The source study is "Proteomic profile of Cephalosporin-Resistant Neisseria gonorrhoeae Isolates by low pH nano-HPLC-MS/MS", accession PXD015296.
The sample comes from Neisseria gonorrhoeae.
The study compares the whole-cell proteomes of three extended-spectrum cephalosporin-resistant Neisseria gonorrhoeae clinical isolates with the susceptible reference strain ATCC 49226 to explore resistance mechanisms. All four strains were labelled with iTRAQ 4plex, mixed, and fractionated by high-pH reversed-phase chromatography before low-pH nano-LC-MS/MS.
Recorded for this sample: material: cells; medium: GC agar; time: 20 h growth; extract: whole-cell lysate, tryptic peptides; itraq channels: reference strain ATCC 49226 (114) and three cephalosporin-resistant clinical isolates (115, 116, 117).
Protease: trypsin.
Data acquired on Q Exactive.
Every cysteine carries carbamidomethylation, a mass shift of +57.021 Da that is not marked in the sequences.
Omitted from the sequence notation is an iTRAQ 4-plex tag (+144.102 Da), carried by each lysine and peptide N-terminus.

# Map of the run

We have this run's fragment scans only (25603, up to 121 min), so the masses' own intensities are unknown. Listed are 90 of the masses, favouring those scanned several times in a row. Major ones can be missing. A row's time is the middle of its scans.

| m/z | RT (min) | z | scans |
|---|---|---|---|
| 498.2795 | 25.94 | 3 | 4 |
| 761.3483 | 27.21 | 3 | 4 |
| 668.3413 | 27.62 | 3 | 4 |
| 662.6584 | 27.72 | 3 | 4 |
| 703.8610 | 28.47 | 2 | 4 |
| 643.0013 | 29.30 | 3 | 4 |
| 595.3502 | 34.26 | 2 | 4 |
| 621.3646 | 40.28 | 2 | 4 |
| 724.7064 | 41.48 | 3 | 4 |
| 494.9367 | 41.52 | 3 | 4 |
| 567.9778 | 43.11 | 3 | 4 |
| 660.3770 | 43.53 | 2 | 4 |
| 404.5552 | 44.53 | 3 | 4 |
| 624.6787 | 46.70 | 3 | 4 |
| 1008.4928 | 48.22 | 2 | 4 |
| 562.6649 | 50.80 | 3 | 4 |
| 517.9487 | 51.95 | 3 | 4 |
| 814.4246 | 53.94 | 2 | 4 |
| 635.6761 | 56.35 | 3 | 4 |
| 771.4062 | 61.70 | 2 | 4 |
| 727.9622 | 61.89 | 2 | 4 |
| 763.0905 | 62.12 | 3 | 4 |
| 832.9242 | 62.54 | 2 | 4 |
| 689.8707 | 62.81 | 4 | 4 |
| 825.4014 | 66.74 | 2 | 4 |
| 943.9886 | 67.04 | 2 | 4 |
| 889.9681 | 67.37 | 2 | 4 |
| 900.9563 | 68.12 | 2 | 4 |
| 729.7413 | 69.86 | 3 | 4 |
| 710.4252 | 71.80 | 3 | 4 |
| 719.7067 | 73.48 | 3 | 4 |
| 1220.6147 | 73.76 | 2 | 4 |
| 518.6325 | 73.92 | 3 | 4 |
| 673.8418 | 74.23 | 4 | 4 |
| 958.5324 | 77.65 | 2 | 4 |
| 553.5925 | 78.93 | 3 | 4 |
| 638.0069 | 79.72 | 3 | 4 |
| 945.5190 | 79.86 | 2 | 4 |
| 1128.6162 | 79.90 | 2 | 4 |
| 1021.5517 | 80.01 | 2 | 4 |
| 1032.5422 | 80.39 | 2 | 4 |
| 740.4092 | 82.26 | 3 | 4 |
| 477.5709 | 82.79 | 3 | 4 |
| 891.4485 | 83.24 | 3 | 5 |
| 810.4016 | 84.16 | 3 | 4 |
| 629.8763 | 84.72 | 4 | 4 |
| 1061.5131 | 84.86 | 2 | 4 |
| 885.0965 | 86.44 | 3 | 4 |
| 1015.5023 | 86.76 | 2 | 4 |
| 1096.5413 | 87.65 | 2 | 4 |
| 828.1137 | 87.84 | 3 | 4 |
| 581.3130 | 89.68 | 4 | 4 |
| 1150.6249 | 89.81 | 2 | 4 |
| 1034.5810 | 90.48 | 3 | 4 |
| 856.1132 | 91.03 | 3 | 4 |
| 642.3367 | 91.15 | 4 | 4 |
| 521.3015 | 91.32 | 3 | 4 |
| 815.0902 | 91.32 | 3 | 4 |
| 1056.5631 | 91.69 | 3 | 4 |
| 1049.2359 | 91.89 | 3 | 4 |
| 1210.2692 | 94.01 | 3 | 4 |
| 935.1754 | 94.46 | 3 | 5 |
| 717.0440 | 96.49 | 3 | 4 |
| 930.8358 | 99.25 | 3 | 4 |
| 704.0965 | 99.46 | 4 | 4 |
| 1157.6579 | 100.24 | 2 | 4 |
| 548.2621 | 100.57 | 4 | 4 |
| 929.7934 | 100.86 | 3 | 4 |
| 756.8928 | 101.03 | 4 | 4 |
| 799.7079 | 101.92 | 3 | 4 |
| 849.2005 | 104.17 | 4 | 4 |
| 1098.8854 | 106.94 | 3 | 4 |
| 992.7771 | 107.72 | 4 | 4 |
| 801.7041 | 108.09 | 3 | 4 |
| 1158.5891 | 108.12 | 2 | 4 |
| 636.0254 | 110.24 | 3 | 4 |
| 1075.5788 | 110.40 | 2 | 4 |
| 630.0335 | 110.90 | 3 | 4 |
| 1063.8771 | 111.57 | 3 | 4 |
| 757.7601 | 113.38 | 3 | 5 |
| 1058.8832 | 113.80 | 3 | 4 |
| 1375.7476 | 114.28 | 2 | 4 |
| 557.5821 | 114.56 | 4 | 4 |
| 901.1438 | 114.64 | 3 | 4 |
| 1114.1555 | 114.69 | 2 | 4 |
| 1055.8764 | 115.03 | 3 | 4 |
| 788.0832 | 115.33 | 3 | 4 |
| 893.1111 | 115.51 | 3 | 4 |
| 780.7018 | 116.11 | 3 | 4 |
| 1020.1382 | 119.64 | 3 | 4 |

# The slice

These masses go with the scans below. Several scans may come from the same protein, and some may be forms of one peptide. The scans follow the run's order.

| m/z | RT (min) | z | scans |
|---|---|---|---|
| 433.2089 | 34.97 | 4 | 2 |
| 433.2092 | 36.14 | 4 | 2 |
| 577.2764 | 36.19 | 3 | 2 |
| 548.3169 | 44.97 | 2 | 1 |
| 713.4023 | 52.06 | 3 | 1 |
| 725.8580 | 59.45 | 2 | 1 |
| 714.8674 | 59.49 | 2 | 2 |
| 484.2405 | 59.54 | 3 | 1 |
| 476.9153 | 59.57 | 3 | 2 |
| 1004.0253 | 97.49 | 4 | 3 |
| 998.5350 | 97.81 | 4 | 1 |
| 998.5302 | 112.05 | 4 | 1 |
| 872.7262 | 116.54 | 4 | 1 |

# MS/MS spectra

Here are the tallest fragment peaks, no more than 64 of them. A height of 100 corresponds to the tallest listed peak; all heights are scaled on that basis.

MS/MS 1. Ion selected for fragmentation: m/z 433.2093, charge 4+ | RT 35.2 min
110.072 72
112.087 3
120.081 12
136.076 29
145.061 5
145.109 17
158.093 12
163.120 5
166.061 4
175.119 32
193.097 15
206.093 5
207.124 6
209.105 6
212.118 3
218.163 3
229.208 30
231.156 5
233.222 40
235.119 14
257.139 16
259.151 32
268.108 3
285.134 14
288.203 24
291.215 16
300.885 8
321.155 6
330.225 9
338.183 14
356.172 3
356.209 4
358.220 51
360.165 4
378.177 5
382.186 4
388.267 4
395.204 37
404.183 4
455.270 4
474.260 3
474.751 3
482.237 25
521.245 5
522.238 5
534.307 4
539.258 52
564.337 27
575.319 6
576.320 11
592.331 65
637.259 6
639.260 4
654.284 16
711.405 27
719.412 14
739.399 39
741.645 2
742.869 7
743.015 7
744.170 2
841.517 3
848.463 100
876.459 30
Possible peptides:
  NVPHFHAQ[Deamidated]DGSGYR: highly likely
  NVPHFHAQDGSGYR via the M+1 peak: less likely
A deamidated peptide is hard to tell from a heavier isotope of the unmodified one.
Protein: Aminopeptidase N (pepN, A0AB74EC98)
Annotated peaks (top candidate): y1 +R at 175.119, y2 +Y at 338.183, y3 +G at 395.204, y4 +S at 482.237, y5 +G at 539.258, y6 +D at 654.284, b1 +N at 259.151, b2 +V at 358.220, b3 +P at 455.270, b4 +H at 592.331, b5 +F at 739.399, b6 +H at 876.459, y1-17 at 158.093, y2-17 at 321.155, y3-17 at 378.177, y5-18 at 521.245, y6-17 at 637.259, a1 at 231.156, a2 at 330.225, a4 at 564.337, a5 at 711.405, a6 at 848.463, int GS at 145.061, int PH-28 at 207.124, int HA at 209.105, int PH at 235.119, int HF-28 at 257.139, int HF at 285.134, int FHA at 356.172, int PHF at 382.186, H immonium at 110.072, R-17 immonium at 112.087, F immonium at 120.081, Y immonium at 136.076, tag ion at 145.109

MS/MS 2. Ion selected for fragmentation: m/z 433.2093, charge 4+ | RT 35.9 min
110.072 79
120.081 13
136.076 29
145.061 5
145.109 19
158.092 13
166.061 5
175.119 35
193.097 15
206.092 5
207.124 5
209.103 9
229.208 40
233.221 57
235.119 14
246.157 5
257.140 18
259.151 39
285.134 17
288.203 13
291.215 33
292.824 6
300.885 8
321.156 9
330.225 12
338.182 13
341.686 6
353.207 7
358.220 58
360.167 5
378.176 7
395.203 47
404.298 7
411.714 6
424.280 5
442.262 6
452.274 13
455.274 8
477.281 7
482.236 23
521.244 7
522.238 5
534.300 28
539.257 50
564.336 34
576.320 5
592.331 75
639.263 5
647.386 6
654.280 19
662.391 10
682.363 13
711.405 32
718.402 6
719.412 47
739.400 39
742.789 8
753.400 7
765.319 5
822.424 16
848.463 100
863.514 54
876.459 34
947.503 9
The same precursor as scan 1. Recurring here: scan 1's b5, b6, y1, y2, y3, y4, y5 and y6.
Possible peptides:
  NVPHFHAQ[Deamidated]DGSGYR: more likely than not
  NVPHFHAQDGSGYR via the M+1 peak: less likely
A deamidated peptide is hard to tell from a heavier isotope of the unmodified one.
Protein: Aminopeptidase N (pepN, A0AB74EC98)
Annotated peaks (top candidate): y1 +R at 175.119, y2 +Y at 338.182, y3 +G at 395.203, y4 +S at 482.236, y5 +G at 539.257, y6 +D at 654.280, b1 +N at 259.151, b2 +V at 358.220, b3 +P at 455.274, b4 +H at 592.331, b5 +F at 739.400, b6 +H at 876.459, b6^3 at 292.824, b7 +A at 947.503, y1-17 at 158.092, y2-17 at 321.156, y3-17 at 378.176, y5-18 at 521.244, y7-18 at 765.319, a2 at 330.225, a4 at 564.336, a5 at 711.405, a6 at 848.463, int GS at 145.061, int PH-28 at 207.124, int HA at 209.103, int PH at 235.119, int HF-28 at 257.140, int HF at 285.134, H immonium at 110.072, F immonium at 120.081, Y immonium at 136.076, tag ion at 145.109

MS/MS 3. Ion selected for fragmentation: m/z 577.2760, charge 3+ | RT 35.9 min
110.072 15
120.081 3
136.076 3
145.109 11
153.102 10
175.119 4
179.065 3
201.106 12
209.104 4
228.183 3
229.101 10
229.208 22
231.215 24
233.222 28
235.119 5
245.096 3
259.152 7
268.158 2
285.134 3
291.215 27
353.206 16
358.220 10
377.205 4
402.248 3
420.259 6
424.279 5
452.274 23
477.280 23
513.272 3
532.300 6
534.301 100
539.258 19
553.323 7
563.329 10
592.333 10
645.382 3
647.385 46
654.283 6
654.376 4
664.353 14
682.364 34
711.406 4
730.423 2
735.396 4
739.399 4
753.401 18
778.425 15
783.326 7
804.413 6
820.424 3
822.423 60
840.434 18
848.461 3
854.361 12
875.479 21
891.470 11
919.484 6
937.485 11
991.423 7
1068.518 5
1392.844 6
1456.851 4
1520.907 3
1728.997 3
The same neutral mass as scan 1, in a different charge state. Shared peaks include that scan's b1, b2, b4, b5, y1, y5 and y6.
Possible peptides:
  NVPHFHAQ[Deamidated]DGSGYR: highly likely
Protein: Aminopeptidase N (pepN, A0AB74EC98)
Annotated peaks: y1 +R at 175.119, y5 at 539.258, y6 +D at 654.283, y7 +Q[Deamidated] at 783.326, y8 +A at 854.361, y9 +H at 991.423, b1 +N at 259.152, b2 +V at 358.220, b4 +PH at 592.333, b5 +F at 739.399, a5 at 711.406, H immonium at 110.072, F immonium at 120.081, Y immonium at 136.076, tag ion at 145.109

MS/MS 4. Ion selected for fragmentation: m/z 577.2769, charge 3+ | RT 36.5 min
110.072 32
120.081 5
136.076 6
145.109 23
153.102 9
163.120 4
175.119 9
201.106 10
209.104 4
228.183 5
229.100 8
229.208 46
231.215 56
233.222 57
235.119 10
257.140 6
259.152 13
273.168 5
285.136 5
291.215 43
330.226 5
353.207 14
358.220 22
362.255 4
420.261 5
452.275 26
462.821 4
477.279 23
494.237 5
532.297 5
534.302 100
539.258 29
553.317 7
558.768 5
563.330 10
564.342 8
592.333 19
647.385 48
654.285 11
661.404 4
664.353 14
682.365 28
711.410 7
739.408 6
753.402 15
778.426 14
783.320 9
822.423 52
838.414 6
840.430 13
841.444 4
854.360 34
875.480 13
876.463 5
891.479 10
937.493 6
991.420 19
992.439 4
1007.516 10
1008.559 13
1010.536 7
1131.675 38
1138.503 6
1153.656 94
Same neutral mass as scan 1, at another charge. Shared peaks include scan 1's b1, b2, b4, b5, b6, y1, y5 and y6.
Possible peptides:
  NVPHFHAQ[Deamidated]DGSGYR: almost certain
Protein: Aminopeptidase N (pepN, A0AB74EC98)
Annotated peaks: y1 +R at 175.119, y5 at 539.258, y6 +D at 654.285, y7 +Q[Deamidated] at 783.320, y8 +A at 854.360, y9 +H at 991.420, y10 +F at 1138.503, b1 +N at 259.152, b2 +V at 358.220, b4 +PH at 592.333, b5 +F at 739.408, b6 +H at 876.463, a2 at 330.226, a4 at 564.342, a5 at 711.410, H immonium at 110.072, F immonium at 120.081, Y immonium at 136.076, tag ion at 145.109

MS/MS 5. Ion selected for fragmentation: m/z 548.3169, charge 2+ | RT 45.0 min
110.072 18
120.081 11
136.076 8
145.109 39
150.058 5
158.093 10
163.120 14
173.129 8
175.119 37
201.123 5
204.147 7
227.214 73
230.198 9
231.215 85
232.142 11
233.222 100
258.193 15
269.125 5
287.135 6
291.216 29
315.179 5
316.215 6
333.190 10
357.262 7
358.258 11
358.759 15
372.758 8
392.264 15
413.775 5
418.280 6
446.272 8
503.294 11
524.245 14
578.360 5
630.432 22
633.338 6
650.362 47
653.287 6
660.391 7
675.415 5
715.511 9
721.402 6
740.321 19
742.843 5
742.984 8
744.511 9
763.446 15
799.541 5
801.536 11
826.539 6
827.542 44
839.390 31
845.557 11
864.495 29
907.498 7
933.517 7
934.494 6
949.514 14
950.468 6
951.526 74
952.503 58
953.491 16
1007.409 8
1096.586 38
Possible peptides:
  STIGFATVR: almost certain
Protein: 4-hydroxy-tetrahydrodipicolinate reductase (dapB, Q5F5Y7)
Annotated peaks: y1 +R at 175.119, y7 at 763.446, y8 +T at 864.495, b1 +S at 232.142, b2 +T at 333.190, b3 +I at 446.272, b4 +G at 503.294, b5 +F at 650.362, b6 +A at 721.402, y1-17 at 158.093, y6-17 at 633.338, b2-18 at 315.179, a1 at 204.147, a3 at 418.280, F immonium at 120.081, tag ion at 145.109

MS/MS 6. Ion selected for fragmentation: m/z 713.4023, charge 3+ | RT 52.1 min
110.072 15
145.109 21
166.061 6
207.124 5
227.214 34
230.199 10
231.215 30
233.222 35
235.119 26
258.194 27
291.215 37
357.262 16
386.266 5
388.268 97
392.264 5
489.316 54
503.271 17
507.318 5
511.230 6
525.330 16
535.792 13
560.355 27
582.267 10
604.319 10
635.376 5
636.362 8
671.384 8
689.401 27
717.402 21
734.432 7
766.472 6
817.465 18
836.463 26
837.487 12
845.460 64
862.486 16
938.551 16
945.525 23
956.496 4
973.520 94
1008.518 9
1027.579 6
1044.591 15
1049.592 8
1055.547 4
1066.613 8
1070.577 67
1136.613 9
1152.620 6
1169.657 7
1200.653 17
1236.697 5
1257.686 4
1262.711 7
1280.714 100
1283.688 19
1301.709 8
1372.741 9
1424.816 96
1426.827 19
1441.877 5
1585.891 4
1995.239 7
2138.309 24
Possible peptides:
  RSDTLQQVQTALQHPK: almost certain
Protein: Aminopeptidase N (pepN, A0AB74EC98)
Annotated peaks: y1 +K at 291.215, y2 +P at 388.268, y3 +H at 525.330, y5 +LQ at 766.472, y7 +TA at 938.551, y8 +Q at 1066.613, b3 +RSD at 503.271, b4 +T at 604.319, b5 +L at 717.402, b6 +Q at 845.460, b7 +Q at 973.520, b9 +VQ at 1200.653, b10 +T at 1301.709, b11 +A at 1372.741, y3-18 at 507.318, y4-18 at 635.376, y4-17 at 636.362, y8-17 at 1049.592, b7-17 at 956.496, b10-18 at 1283.688, a6 at 817.465, a7 at 945.525, H immonium at 110.072, tag ion at 145.109

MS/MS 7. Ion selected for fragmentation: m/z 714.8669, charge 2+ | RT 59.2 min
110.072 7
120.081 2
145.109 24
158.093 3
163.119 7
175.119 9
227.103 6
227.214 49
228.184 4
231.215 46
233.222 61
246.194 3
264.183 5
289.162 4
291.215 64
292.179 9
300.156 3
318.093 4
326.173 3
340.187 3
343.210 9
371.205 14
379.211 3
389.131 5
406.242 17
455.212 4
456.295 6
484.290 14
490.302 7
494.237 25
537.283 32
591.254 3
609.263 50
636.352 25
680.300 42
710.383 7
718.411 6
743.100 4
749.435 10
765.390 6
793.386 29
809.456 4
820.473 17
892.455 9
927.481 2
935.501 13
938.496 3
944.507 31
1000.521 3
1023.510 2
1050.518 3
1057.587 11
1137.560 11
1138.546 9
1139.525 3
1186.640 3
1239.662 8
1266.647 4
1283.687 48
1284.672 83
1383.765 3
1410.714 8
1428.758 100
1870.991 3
Possible peptides:
  FSDDALVMDK: almost certain
Protein: Aminopeptidase N (pepN, A0AB74EC98)
Annotated peaks: y1 +K at 291.215, y2 +D at 406.242, y3 +M at 537.283, y4 +V at 636.352, y5 +L at 749.435, y6 +A at 820.473, y7 +D at 935.501, y8 +D at 1050.518, y9 +S at 1137.560, b1 +F at 292.179, b2 +S at 379.211, b3 +D at 494.237, b4 +D at 609.263, b5 +A at 680.300, b6 +L at 793.386, b7 +V at 892.455, b4-18 at 591.254, a1 at 264.183, a6 at 765.390, int DAL at 300.156, int SDD at 318.093, int SDDA at 389.131, F immonium at 120.081, tag ion at 145.109
Likely also present: PELPEVETTLR (2+), giving y1 at 175.119, b2 at 371.205, b3 at 484.290, y4 at 490.302, b5 at 710.383, y6 at 718.411, b6 at 809.456, b7 at 938.496, y8 at 944.507, y9 at 1057.587, y10 at 1186.640

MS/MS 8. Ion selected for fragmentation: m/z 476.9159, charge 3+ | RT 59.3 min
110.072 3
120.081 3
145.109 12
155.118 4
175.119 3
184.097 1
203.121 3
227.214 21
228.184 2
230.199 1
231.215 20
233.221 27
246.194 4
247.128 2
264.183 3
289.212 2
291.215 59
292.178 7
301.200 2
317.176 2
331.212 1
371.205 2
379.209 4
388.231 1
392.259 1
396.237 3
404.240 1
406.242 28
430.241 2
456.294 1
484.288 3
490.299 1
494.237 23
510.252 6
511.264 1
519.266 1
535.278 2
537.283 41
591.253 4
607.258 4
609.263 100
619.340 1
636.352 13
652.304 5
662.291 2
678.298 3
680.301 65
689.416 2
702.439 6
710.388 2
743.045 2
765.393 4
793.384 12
Same neutral mass as scan 7, at another charge and at about the same time. Recurring here: scan 7's b3, b4, b5, b6, y1, y2, y3 and y4.
Possible peptides:
  FSDDALVMDK: almost certain
Protein: Aminopeptidase N (pepN, A0AB74EC98)
Annotated peaks: y1 +K at 291.215, y2 +D at 406.242, y3 +M at 537.283, y4 +V at 636.352, b1 +F at 292.178, b2 +S at 379.209, b3 +D at 494.237, b4 +D at 609.263, b5 +A at 680.301, b6 +L at 793.384, y2-18 at 388.231, b4-18 at 591.253, b5-18 at 662.291, a1 at 264.183, a5 at 652.304, a6 at 765.393, F immonium at 120.081, tag ion at 145.109

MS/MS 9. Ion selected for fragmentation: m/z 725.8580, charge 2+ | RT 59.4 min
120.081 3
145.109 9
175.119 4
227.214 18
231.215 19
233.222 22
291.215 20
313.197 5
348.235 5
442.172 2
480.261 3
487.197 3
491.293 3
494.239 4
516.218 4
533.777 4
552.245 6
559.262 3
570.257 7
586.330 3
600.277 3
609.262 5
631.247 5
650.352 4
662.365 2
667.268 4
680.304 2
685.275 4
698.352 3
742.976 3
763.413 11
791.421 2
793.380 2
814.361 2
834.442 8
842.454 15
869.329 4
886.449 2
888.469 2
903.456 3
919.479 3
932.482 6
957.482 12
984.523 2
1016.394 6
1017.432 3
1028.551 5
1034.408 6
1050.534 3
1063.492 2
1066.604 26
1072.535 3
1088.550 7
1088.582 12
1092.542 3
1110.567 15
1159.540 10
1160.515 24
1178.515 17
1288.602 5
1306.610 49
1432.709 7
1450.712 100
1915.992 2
Compared with scan 8, this peptide measures about 21.98 Da heavier. Shared peaks include that scan's b3, b4, b5, b6 and y1. Moved by the same mass: scan 8's y3 to 559.262.
Possible peptides:
  FSDDALVMDK plus a sodium ion in place of a proton (+21.982 Da), site not determined: highly likely
Protein: Aminopeptidase N (pepN, A0AB74EC98)
Annotated peaks: y1 +K at 291.215, y3 +MD[Cation:Na] at 559.262, y6 +ALV at 842.454, y7 +D at 957.482, y9 +SD at 1159.540, b3 +FSD at 494.239, b4 +D at 609.262, b5 +A at 680.304, b6 +L at 793.380, b9 +VMD[Cation:Na] at 1160.515, precursor at 1450.712, F immonium at 120.081, tag ion at 145.109

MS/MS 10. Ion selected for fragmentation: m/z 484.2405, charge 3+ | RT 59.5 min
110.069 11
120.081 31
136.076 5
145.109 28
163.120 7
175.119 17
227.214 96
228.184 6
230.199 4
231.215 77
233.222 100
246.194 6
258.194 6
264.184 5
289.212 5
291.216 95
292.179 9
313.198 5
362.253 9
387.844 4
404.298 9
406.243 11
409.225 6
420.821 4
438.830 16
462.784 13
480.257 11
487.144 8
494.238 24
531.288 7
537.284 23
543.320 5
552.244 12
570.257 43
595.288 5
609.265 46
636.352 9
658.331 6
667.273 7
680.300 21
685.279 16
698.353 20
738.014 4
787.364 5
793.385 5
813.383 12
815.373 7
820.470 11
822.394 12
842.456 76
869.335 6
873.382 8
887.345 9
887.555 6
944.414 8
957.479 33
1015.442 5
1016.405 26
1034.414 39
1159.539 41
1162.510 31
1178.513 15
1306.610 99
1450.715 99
Same neutral mass and time as scan 9, whose b3, b4, b5, b6, y6, y7 and y9 recur. So it is probably the same peptide, though this scan can't settle it alone.
Possible peptides: not identified

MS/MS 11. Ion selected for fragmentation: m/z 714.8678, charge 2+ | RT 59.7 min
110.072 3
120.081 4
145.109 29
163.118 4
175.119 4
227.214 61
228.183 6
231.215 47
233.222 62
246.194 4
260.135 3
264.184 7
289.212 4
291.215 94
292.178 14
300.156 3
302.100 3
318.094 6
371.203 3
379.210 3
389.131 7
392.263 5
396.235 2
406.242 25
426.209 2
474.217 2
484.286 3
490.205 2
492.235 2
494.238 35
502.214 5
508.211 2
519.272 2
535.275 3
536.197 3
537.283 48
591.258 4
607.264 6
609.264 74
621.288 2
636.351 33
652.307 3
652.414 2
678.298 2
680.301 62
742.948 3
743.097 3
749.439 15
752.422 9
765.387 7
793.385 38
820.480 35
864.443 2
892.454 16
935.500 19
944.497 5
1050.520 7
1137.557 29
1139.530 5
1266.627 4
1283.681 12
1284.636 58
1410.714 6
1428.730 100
Same precursor as scan 7. Shared peaks include scan 7's y2, y3, y4, y5, y6, y7, y8 and y9.
Possible peptides:
  FSDDALVMDK: almost certain
Protein: Aminopeptidase N (pepN, A0AB74EC98)
Annotated peaks: y1 +K at 291.215, y2 +D at 406.242, y3 +M at 537.283, y4 +V at 636.351, y5 +L at 749.439, y6 +A at 820.480, y7 +D at 935.500, y8 +D at 1050.520, y9 +S at 1137.557, b1 +F at 292.178, b2 +S at 379.210, b3 +D at 494.238, b4 +D at 609.264, b5 +A at 680.301, b6 +L at 793.385, b7 +V at 892.454, y3-18 at 519.272, b4-18 at 591.258, a1 at 264.184, a5 at 652.307, a6 at 765.387, precursor at 1428.730, int DAL at 300.156, int DDA at 302.100, int SDD at 318.094, int SDDA at 389.131, F immonium at 120.081, tag ion at 145.109

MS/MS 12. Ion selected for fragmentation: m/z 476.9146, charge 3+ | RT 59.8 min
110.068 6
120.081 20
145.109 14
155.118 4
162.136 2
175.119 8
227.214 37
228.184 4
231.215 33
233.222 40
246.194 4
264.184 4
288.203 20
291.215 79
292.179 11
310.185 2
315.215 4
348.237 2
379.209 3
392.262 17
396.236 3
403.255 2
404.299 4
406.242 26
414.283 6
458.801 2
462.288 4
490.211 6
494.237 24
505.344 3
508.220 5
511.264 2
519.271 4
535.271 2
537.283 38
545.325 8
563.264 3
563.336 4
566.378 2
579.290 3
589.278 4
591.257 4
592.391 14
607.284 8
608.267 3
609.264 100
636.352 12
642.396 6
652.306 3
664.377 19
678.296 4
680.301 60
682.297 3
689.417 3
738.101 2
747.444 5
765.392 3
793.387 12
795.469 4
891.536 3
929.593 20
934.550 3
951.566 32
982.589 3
Same neutral mass as scan 11, at another charge and at about the same time. The peaks in common include scan 11's b3, b4, b5, b6, y1, y2, y3 and y4.
Possible peptides:
  FSDDALVMDK: almost certain
Protein: Aminopeptidase N (pepN, A0AB74EC98)
Annotated peaks: y1 +K at 291.215, y2 +D at 406.242, y3 +M at 537.283, y4 +V at 636.352, b1 +F at 292.179, b2 +S at 379.209, b3 +D at 494.237, b4 +D at 609.264, b5 +A at 680.301, b6 +L at 793.387, y3-18 at 519.271, b4-18 at 591.257, a1 at 264.184, a5 at 652.306, a6 at 765.392, F immonium at 120.081, tag ion at 145.109

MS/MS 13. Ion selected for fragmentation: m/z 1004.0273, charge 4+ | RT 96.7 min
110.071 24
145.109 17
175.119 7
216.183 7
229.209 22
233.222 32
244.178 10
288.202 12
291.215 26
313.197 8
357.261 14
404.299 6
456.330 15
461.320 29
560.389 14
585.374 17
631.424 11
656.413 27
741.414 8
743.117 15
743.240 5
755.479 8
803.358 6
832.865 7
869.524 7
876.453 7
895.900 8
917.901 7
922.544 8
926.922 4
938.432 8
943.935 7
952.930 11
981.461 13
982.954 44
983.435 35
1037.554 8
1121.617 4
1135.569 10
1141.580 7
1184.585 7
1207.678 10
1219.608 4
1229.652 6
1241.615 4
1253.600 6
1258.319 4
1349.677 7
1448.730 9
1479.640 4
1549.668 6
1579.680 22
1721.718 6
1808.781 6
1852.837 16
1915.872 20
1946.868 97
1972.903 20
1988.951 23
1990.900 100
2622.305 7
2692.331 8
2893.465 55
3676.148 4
Possible peptides:
  VLVEAVNNHPDTVLSGALEHSGSEALGLDAGYAVGLK and a sodium ion in place of a proton (+21.982 Da), position not fixed by the fragments: highly likely
Protein: 4-hydroxy-tetrahydrodipicolinate reductase (dapB, Q5F5Y7)
Annotated peaks: y1 +K at 291.215, y2 +L at 404.299, y3 +G at 461.320, y4 +V at 560.389, y5 +A at 631.424, y8 +AGY at 922.544, y11 +GLD at 1207.678, y23^2 at 1184.585, y28 at 2893.465, y35^3 at 1219.608, b1 +V at 244.178, b2 +L at 357.261, b3 +V at 456.330, b4 +E at 585.374, b5 +A at 656.413, b6 +V at 755.479, b7 +N at 869.524, b24 at 2622.305, b36^3 at 1241.615, a1 at 216.183, H immonium at 110.071, tag ion at 145.109

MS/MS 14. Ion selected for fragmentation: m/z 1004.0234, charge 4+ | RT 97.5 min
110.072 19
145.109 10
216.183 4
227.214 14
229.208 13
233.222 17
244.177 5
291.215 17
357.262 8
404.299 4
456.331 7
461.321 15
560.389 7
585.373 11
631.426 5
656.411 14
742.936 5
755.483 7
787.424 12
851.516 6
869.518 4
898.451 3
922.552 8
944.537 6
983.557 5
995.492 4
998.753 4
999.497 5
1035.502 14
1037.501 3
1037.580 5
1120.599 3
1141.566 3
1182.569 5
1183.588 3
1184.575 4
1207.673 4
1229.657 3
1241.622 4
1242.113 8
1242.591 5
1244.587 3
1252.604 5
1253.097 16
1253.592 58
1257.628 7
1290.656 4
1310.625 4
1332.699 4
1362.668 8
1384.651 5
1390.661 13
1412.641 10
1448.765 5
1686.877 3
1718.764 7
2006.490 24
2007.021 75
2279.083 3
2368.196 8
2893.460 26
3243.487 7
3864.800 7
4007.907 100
The same precursor as scan 13. A modification may sit on another residue here, which would move the fragments between the two sites. The peaks in common include that scan's y2, y3, y4, y5, y8, y11, y23^2 and y28.
Possible peptides:
  VLVEAVNNHPDTVLSGALEHSGSEALGLDAGYAVGLK, carrying a sodium ion in place of a proton (+21.982 Da) at an undetermined site: highly likely
Protein: 4-hydroxy-tetrahydrodipicolinate reductase (dapB, Q5F5Y7)
Annotated peaks: y1 +K at 291.215, y2 +L at 404.299, y3 +G at 461.321, y4 +V at 560.389, y5 +A at 631.426, y7 +GY at 851.516, y8 +A at 922.552, y9 +D at 1037.580, y11 +GL at 1207.673, y16 at 1686.877, y23 at 2368.196, y23^2 at 1184.575, y25^2 +VL at 1290.656, y28 +PDT at 2893.460, b1 +V at 244.177, b2 +L at 357.262, b3 +V at 456.331, b4 +E at 585.373, b5 +A at 656.411, b6 +V at 755.483, b7 +N at 869.518, b8 +N at 983.557, b11 +HPD at 1332.699, b20^2 at 1120.599, b25^3 at 898.451, b36^3 at 1241.622, a1 at 216.183, H immonium at 110.072, tag ion at 145.109

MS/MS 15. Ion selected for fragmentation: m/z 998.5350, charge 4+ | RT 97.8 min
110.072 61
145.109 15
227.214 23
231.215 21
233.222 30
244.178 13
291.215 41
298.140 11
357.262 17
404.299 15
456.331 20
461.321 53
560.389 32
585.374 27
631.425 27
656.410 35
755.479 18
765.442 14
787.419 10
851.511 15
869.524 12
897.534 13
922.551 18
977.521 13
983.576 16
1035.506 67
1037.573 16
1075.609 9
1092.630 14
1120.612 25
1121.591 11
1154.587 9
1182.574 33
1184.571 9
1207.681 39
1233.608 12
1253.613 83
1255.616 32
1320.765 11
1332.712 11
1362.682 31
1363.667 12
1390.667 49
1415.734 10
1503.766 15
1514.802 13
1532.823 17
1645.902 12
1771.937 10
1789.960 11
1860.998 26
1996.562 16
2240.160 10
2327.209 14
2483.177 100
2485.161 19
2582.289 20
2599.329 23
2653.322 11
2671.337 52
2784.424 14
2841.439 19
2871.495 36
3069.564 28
Against scan 14, the neutral mass is about 21.95 Da lighter. Shared peaks include that scan's y2, y3, y4, y5, y7, y8, y9 and y11. Moved by the same mass: scan 14's y28 to 2871.495.
Possible peptides:
  VLVEAVNNHPDTVLSGALEHSGSEALGLDAGYAVGLK: almost certain
Protein: 4-hydroxy-tetrahydrodipicolinate reductase (dapB, Q5F5Y7)
Annotated peaks: y1 +K at 291.215, y2 +L at 404.299, y3 +G at 461.321, y4 +V at 560.389, y5 +A at 631.425, y7 +GY at 851.511, y8 +A at 922.551, y9 +D at 1037.573, y11 +GL at 1207.681, y12 +L at 1320.765, y28 at 2871.495, b1 +V at 244.178, b2 +L at 357.262, b3 +V at 456.331, b4 +E at 585.374, b5 +A at 656.410, b6 +V at 755.479, b7 +N at 869.524, b11 at 1332.712, b13 +TV at 1532.823, b14 +L at 1645.902, b16 +SG at 1789.960, b17 +A at 1860.998, b21 at 2327.209, b25 at 2671.337, b26 +L at 2784.424, b27 +G at 2841.439, b29 +LD at 3069.564, b12-18 at 1415.734, b13-18 at 1514.802, b16-18 at 1771.937, b24-18 at 2582.289, b25-18 at 2653.322, H immonium at 110.072, tag ion at 145.109

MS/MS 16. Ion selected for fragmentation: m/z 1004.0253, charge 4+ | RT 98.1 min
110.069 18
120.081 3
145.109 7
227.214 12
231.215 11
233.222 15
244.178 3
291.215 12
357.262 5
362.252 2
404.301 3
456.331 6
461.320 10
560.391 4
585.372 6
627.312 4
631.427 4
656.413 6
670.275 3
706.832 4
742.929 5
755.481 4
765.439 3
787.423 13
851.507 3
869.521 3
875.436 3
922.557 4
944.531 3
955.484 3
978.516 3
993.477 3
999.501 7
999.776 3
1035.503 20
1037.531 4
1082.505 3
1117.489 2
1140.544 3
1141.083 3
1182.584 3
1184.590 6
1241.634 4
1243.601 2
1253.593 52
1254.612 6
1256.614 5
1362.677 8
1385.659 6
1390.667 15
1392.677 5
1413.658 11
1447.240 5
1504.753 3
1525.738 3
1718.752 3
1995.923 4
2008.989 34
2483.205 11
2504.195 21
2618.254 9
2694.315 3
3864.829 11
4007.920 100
Possible peptides:
  VLVEAVNNHPDTVLSGALEHSGSEALGLDAGYAVGLK + a sodium ion in place of a proton (+21.982 Da) (site open): about even
Protein: 4-hydroxy-tetrahydrodipicolinate reductase (dapB, Q5F5Y7), if the peptide is right
Annotated peaks: y1 +K at 291.215, y2 +L at 404.301, y3 +G at 461.320, y4 +V at 560.391, y5 +A at 631.427, y7 +GY at 851.507, y8 +A at 922.557, y22^2 at 1141.083, y23^2 +S at 1184.590, y28^2 at 1447.240, b1 +V at 244.178, b2 +L at 357.262, b3 +V at 456.331, b4 +E at 585.372, b5 +A at 656.413, b6 +V at 755.481, b7 +N at 869.521, b36^3 at 1241.634, precursor-17^4 at 999.776, H immonium at 110.069, tag ion at 145.109

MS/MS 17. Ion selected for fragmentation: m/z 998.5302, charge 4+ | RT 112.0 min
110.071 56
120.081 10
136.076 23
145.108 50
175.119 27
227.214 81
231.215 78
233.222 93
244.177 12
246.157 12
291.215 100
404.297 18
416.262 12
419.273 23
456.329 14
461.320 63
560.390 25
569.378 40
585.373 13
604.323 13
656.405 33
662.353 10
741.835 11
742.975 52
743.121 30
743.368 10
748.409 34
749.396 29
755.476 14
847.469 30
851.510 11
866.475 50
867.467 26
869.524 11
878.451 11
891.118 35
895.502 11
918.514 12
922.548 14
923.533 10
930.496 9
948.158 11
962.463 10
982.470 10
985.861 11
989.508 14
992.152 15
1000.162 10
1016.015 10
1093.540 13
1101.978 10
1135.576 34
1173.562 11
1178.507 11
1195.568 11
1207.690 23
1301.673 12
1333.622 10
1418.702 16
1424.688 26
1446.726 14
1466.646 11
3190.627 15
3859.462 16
Same precursor as scan 15, but 14 min later. Recurring here: scan 15's b7, y1, y2, y3, y4, y7, y8 and y11.
Possible peptides:
  VLVEAVNNHPDTVLSGALEHSGSEALGLDAGYAVGLK: highly likely
Protein: 4-hydroxy-tetrahydrodipicolinate reductase (dapB, Q5F5Y7)
Annotated peaks: y1 +K at 291.215, y2 +L at 404.297, y3 +G at 461.320, y4 +V at 560.390, y7 +GYA at 851.510, y8 +A at 922.548, y11 +GLD at 1207.690, b1 +V at 244.177, b3 +LV at 456.329, b4 +E at 585.373, b5 +A at 656.405, b6 +V at 755.476, b7 +N at 869.524, b25^3 at 891.118, y17-18^2 at 867.467, H immonium at 110.071, Y immonium at 136.076, tag ion at 145.108

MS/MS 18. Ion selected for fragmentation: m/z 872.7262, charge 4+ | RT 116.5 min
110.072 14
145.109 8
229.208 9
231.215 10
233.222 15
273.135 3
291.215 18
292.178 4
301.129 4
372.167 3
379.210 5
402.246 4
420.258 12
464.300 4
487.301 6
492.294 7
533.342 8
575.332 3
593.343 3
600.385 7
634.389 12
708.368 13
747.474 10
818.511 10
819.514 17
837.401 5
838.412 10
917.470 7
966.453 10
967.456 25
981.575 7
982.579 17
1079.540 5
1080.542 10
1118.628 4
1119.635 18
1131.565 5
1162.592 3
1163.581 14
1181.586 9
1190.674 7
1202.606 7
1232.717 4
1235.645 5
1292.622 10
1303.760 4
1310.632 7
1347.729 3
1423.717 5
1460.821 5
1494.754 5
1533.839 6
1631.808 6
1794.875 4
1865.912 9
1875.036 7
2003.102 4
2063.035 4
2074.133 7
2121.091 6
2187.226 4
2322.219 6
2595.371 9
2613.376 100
Possible peptides:
  TGIAISDDVDAVLAQSDVLIDFTRPEPTLK: highly likely
Protein: 4-hydroxy-tetrahydrodipicolinate reductase (dapB, Q5F5Y7)
Annotated peaks: y1 +K at 291.215, y9 at 1232.717, y10 +D at 1347.729, y11 +I at 1460.821, y15 at 1875.036, y16 +Q at 2003.102, y17 +A at 2074.133, y18 +L at 2187.226, b4 at 487.301, b5 +I at 600.385, b8 +SDD at 917.470, b10 +VD at 1131.565, b11 +A at 1202.606, tag ion at 145.109
Likely also present: FSITDEEITELAHYALTIEK (3+), giving b2 at 379.210, y2 at 420.258, b3 at 492.294, y3 at 533.342, b4 at 593.343, y4 at 634.389, b5 at 708.368, y5 at 747.474, y6 at 818.511, b7 at 966.453, y7 at 981.575, b8 at 1079.540, y8 at 1118.628

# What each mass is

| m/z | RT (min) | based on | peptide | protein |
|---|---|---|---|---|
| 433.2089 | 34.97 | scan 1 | NVPHFHAQ[Deamidated]DGSGYR | pepN |
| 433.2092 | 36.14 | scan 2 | NVPHFHAQ[Deamidated]DGSGYR (uncertain) | pepN |
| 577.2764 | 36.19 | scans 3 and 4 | NVPHFHAQ[Deamidated]DGSGYR | pepN |
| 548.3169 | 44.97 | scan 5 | STIGFATVR | dapB |
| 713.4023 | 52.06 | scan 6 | RSDTLQQVQTALQHPK | pepN |
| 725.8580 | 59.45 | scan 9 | FSDDALVMDK with a sodium ion in place of a proton (+21.982 Da); the site is not settled | pepN |
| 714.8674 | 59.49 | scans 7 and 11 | FSDDALVMDK | pepN |
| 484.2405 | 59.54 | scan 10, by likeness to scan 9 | FSDDALVMDK with a sodium ion in place of a proton (+21.982 Da); the site is not settled | pepN |
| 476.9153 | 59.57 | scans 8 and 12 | FSDDALVMDK | pepN |
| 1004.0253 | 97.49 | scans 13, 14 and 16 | VLVEAVNNHPDTVLSGALEHSGSEALGLDAGYAVGLK plus a sodium ion in place of a proton (+21.982 Da), site not determined | dapB |
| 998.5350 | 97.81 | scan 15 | VLVEAVNNHPDTVLSGALEHSGSEALGLDAGYAVGLK | dapB |
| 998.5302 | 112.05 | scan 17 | VLVEAVNNHPDTVLSGALEHSGSEALGLDAGYAVGLK | dapB |
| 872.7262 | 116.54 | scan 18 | TGIAISDDVDAVLAQSDVLIDFTRPEPTLK | dapB |

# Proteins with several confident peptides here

- Scans 1, 2, 3, 4, 6, 7, 8, 9, 11 and 12: 3 peptides of Aminopeptidase N (pepN, A0AB74EC98). These scans cover residues 737-746, 756-771 and 790-803 of its 867 residues.
- Scans 5, 13, 14, 15, 17 and 18: 3 peptides of 4-hydroxy-tetrahydrodipicolinate reductase (dapB, Q5F5Y7). These scans cover residues 18-84 and 201-209 of its 269 residues. Scan 16 may belong here too.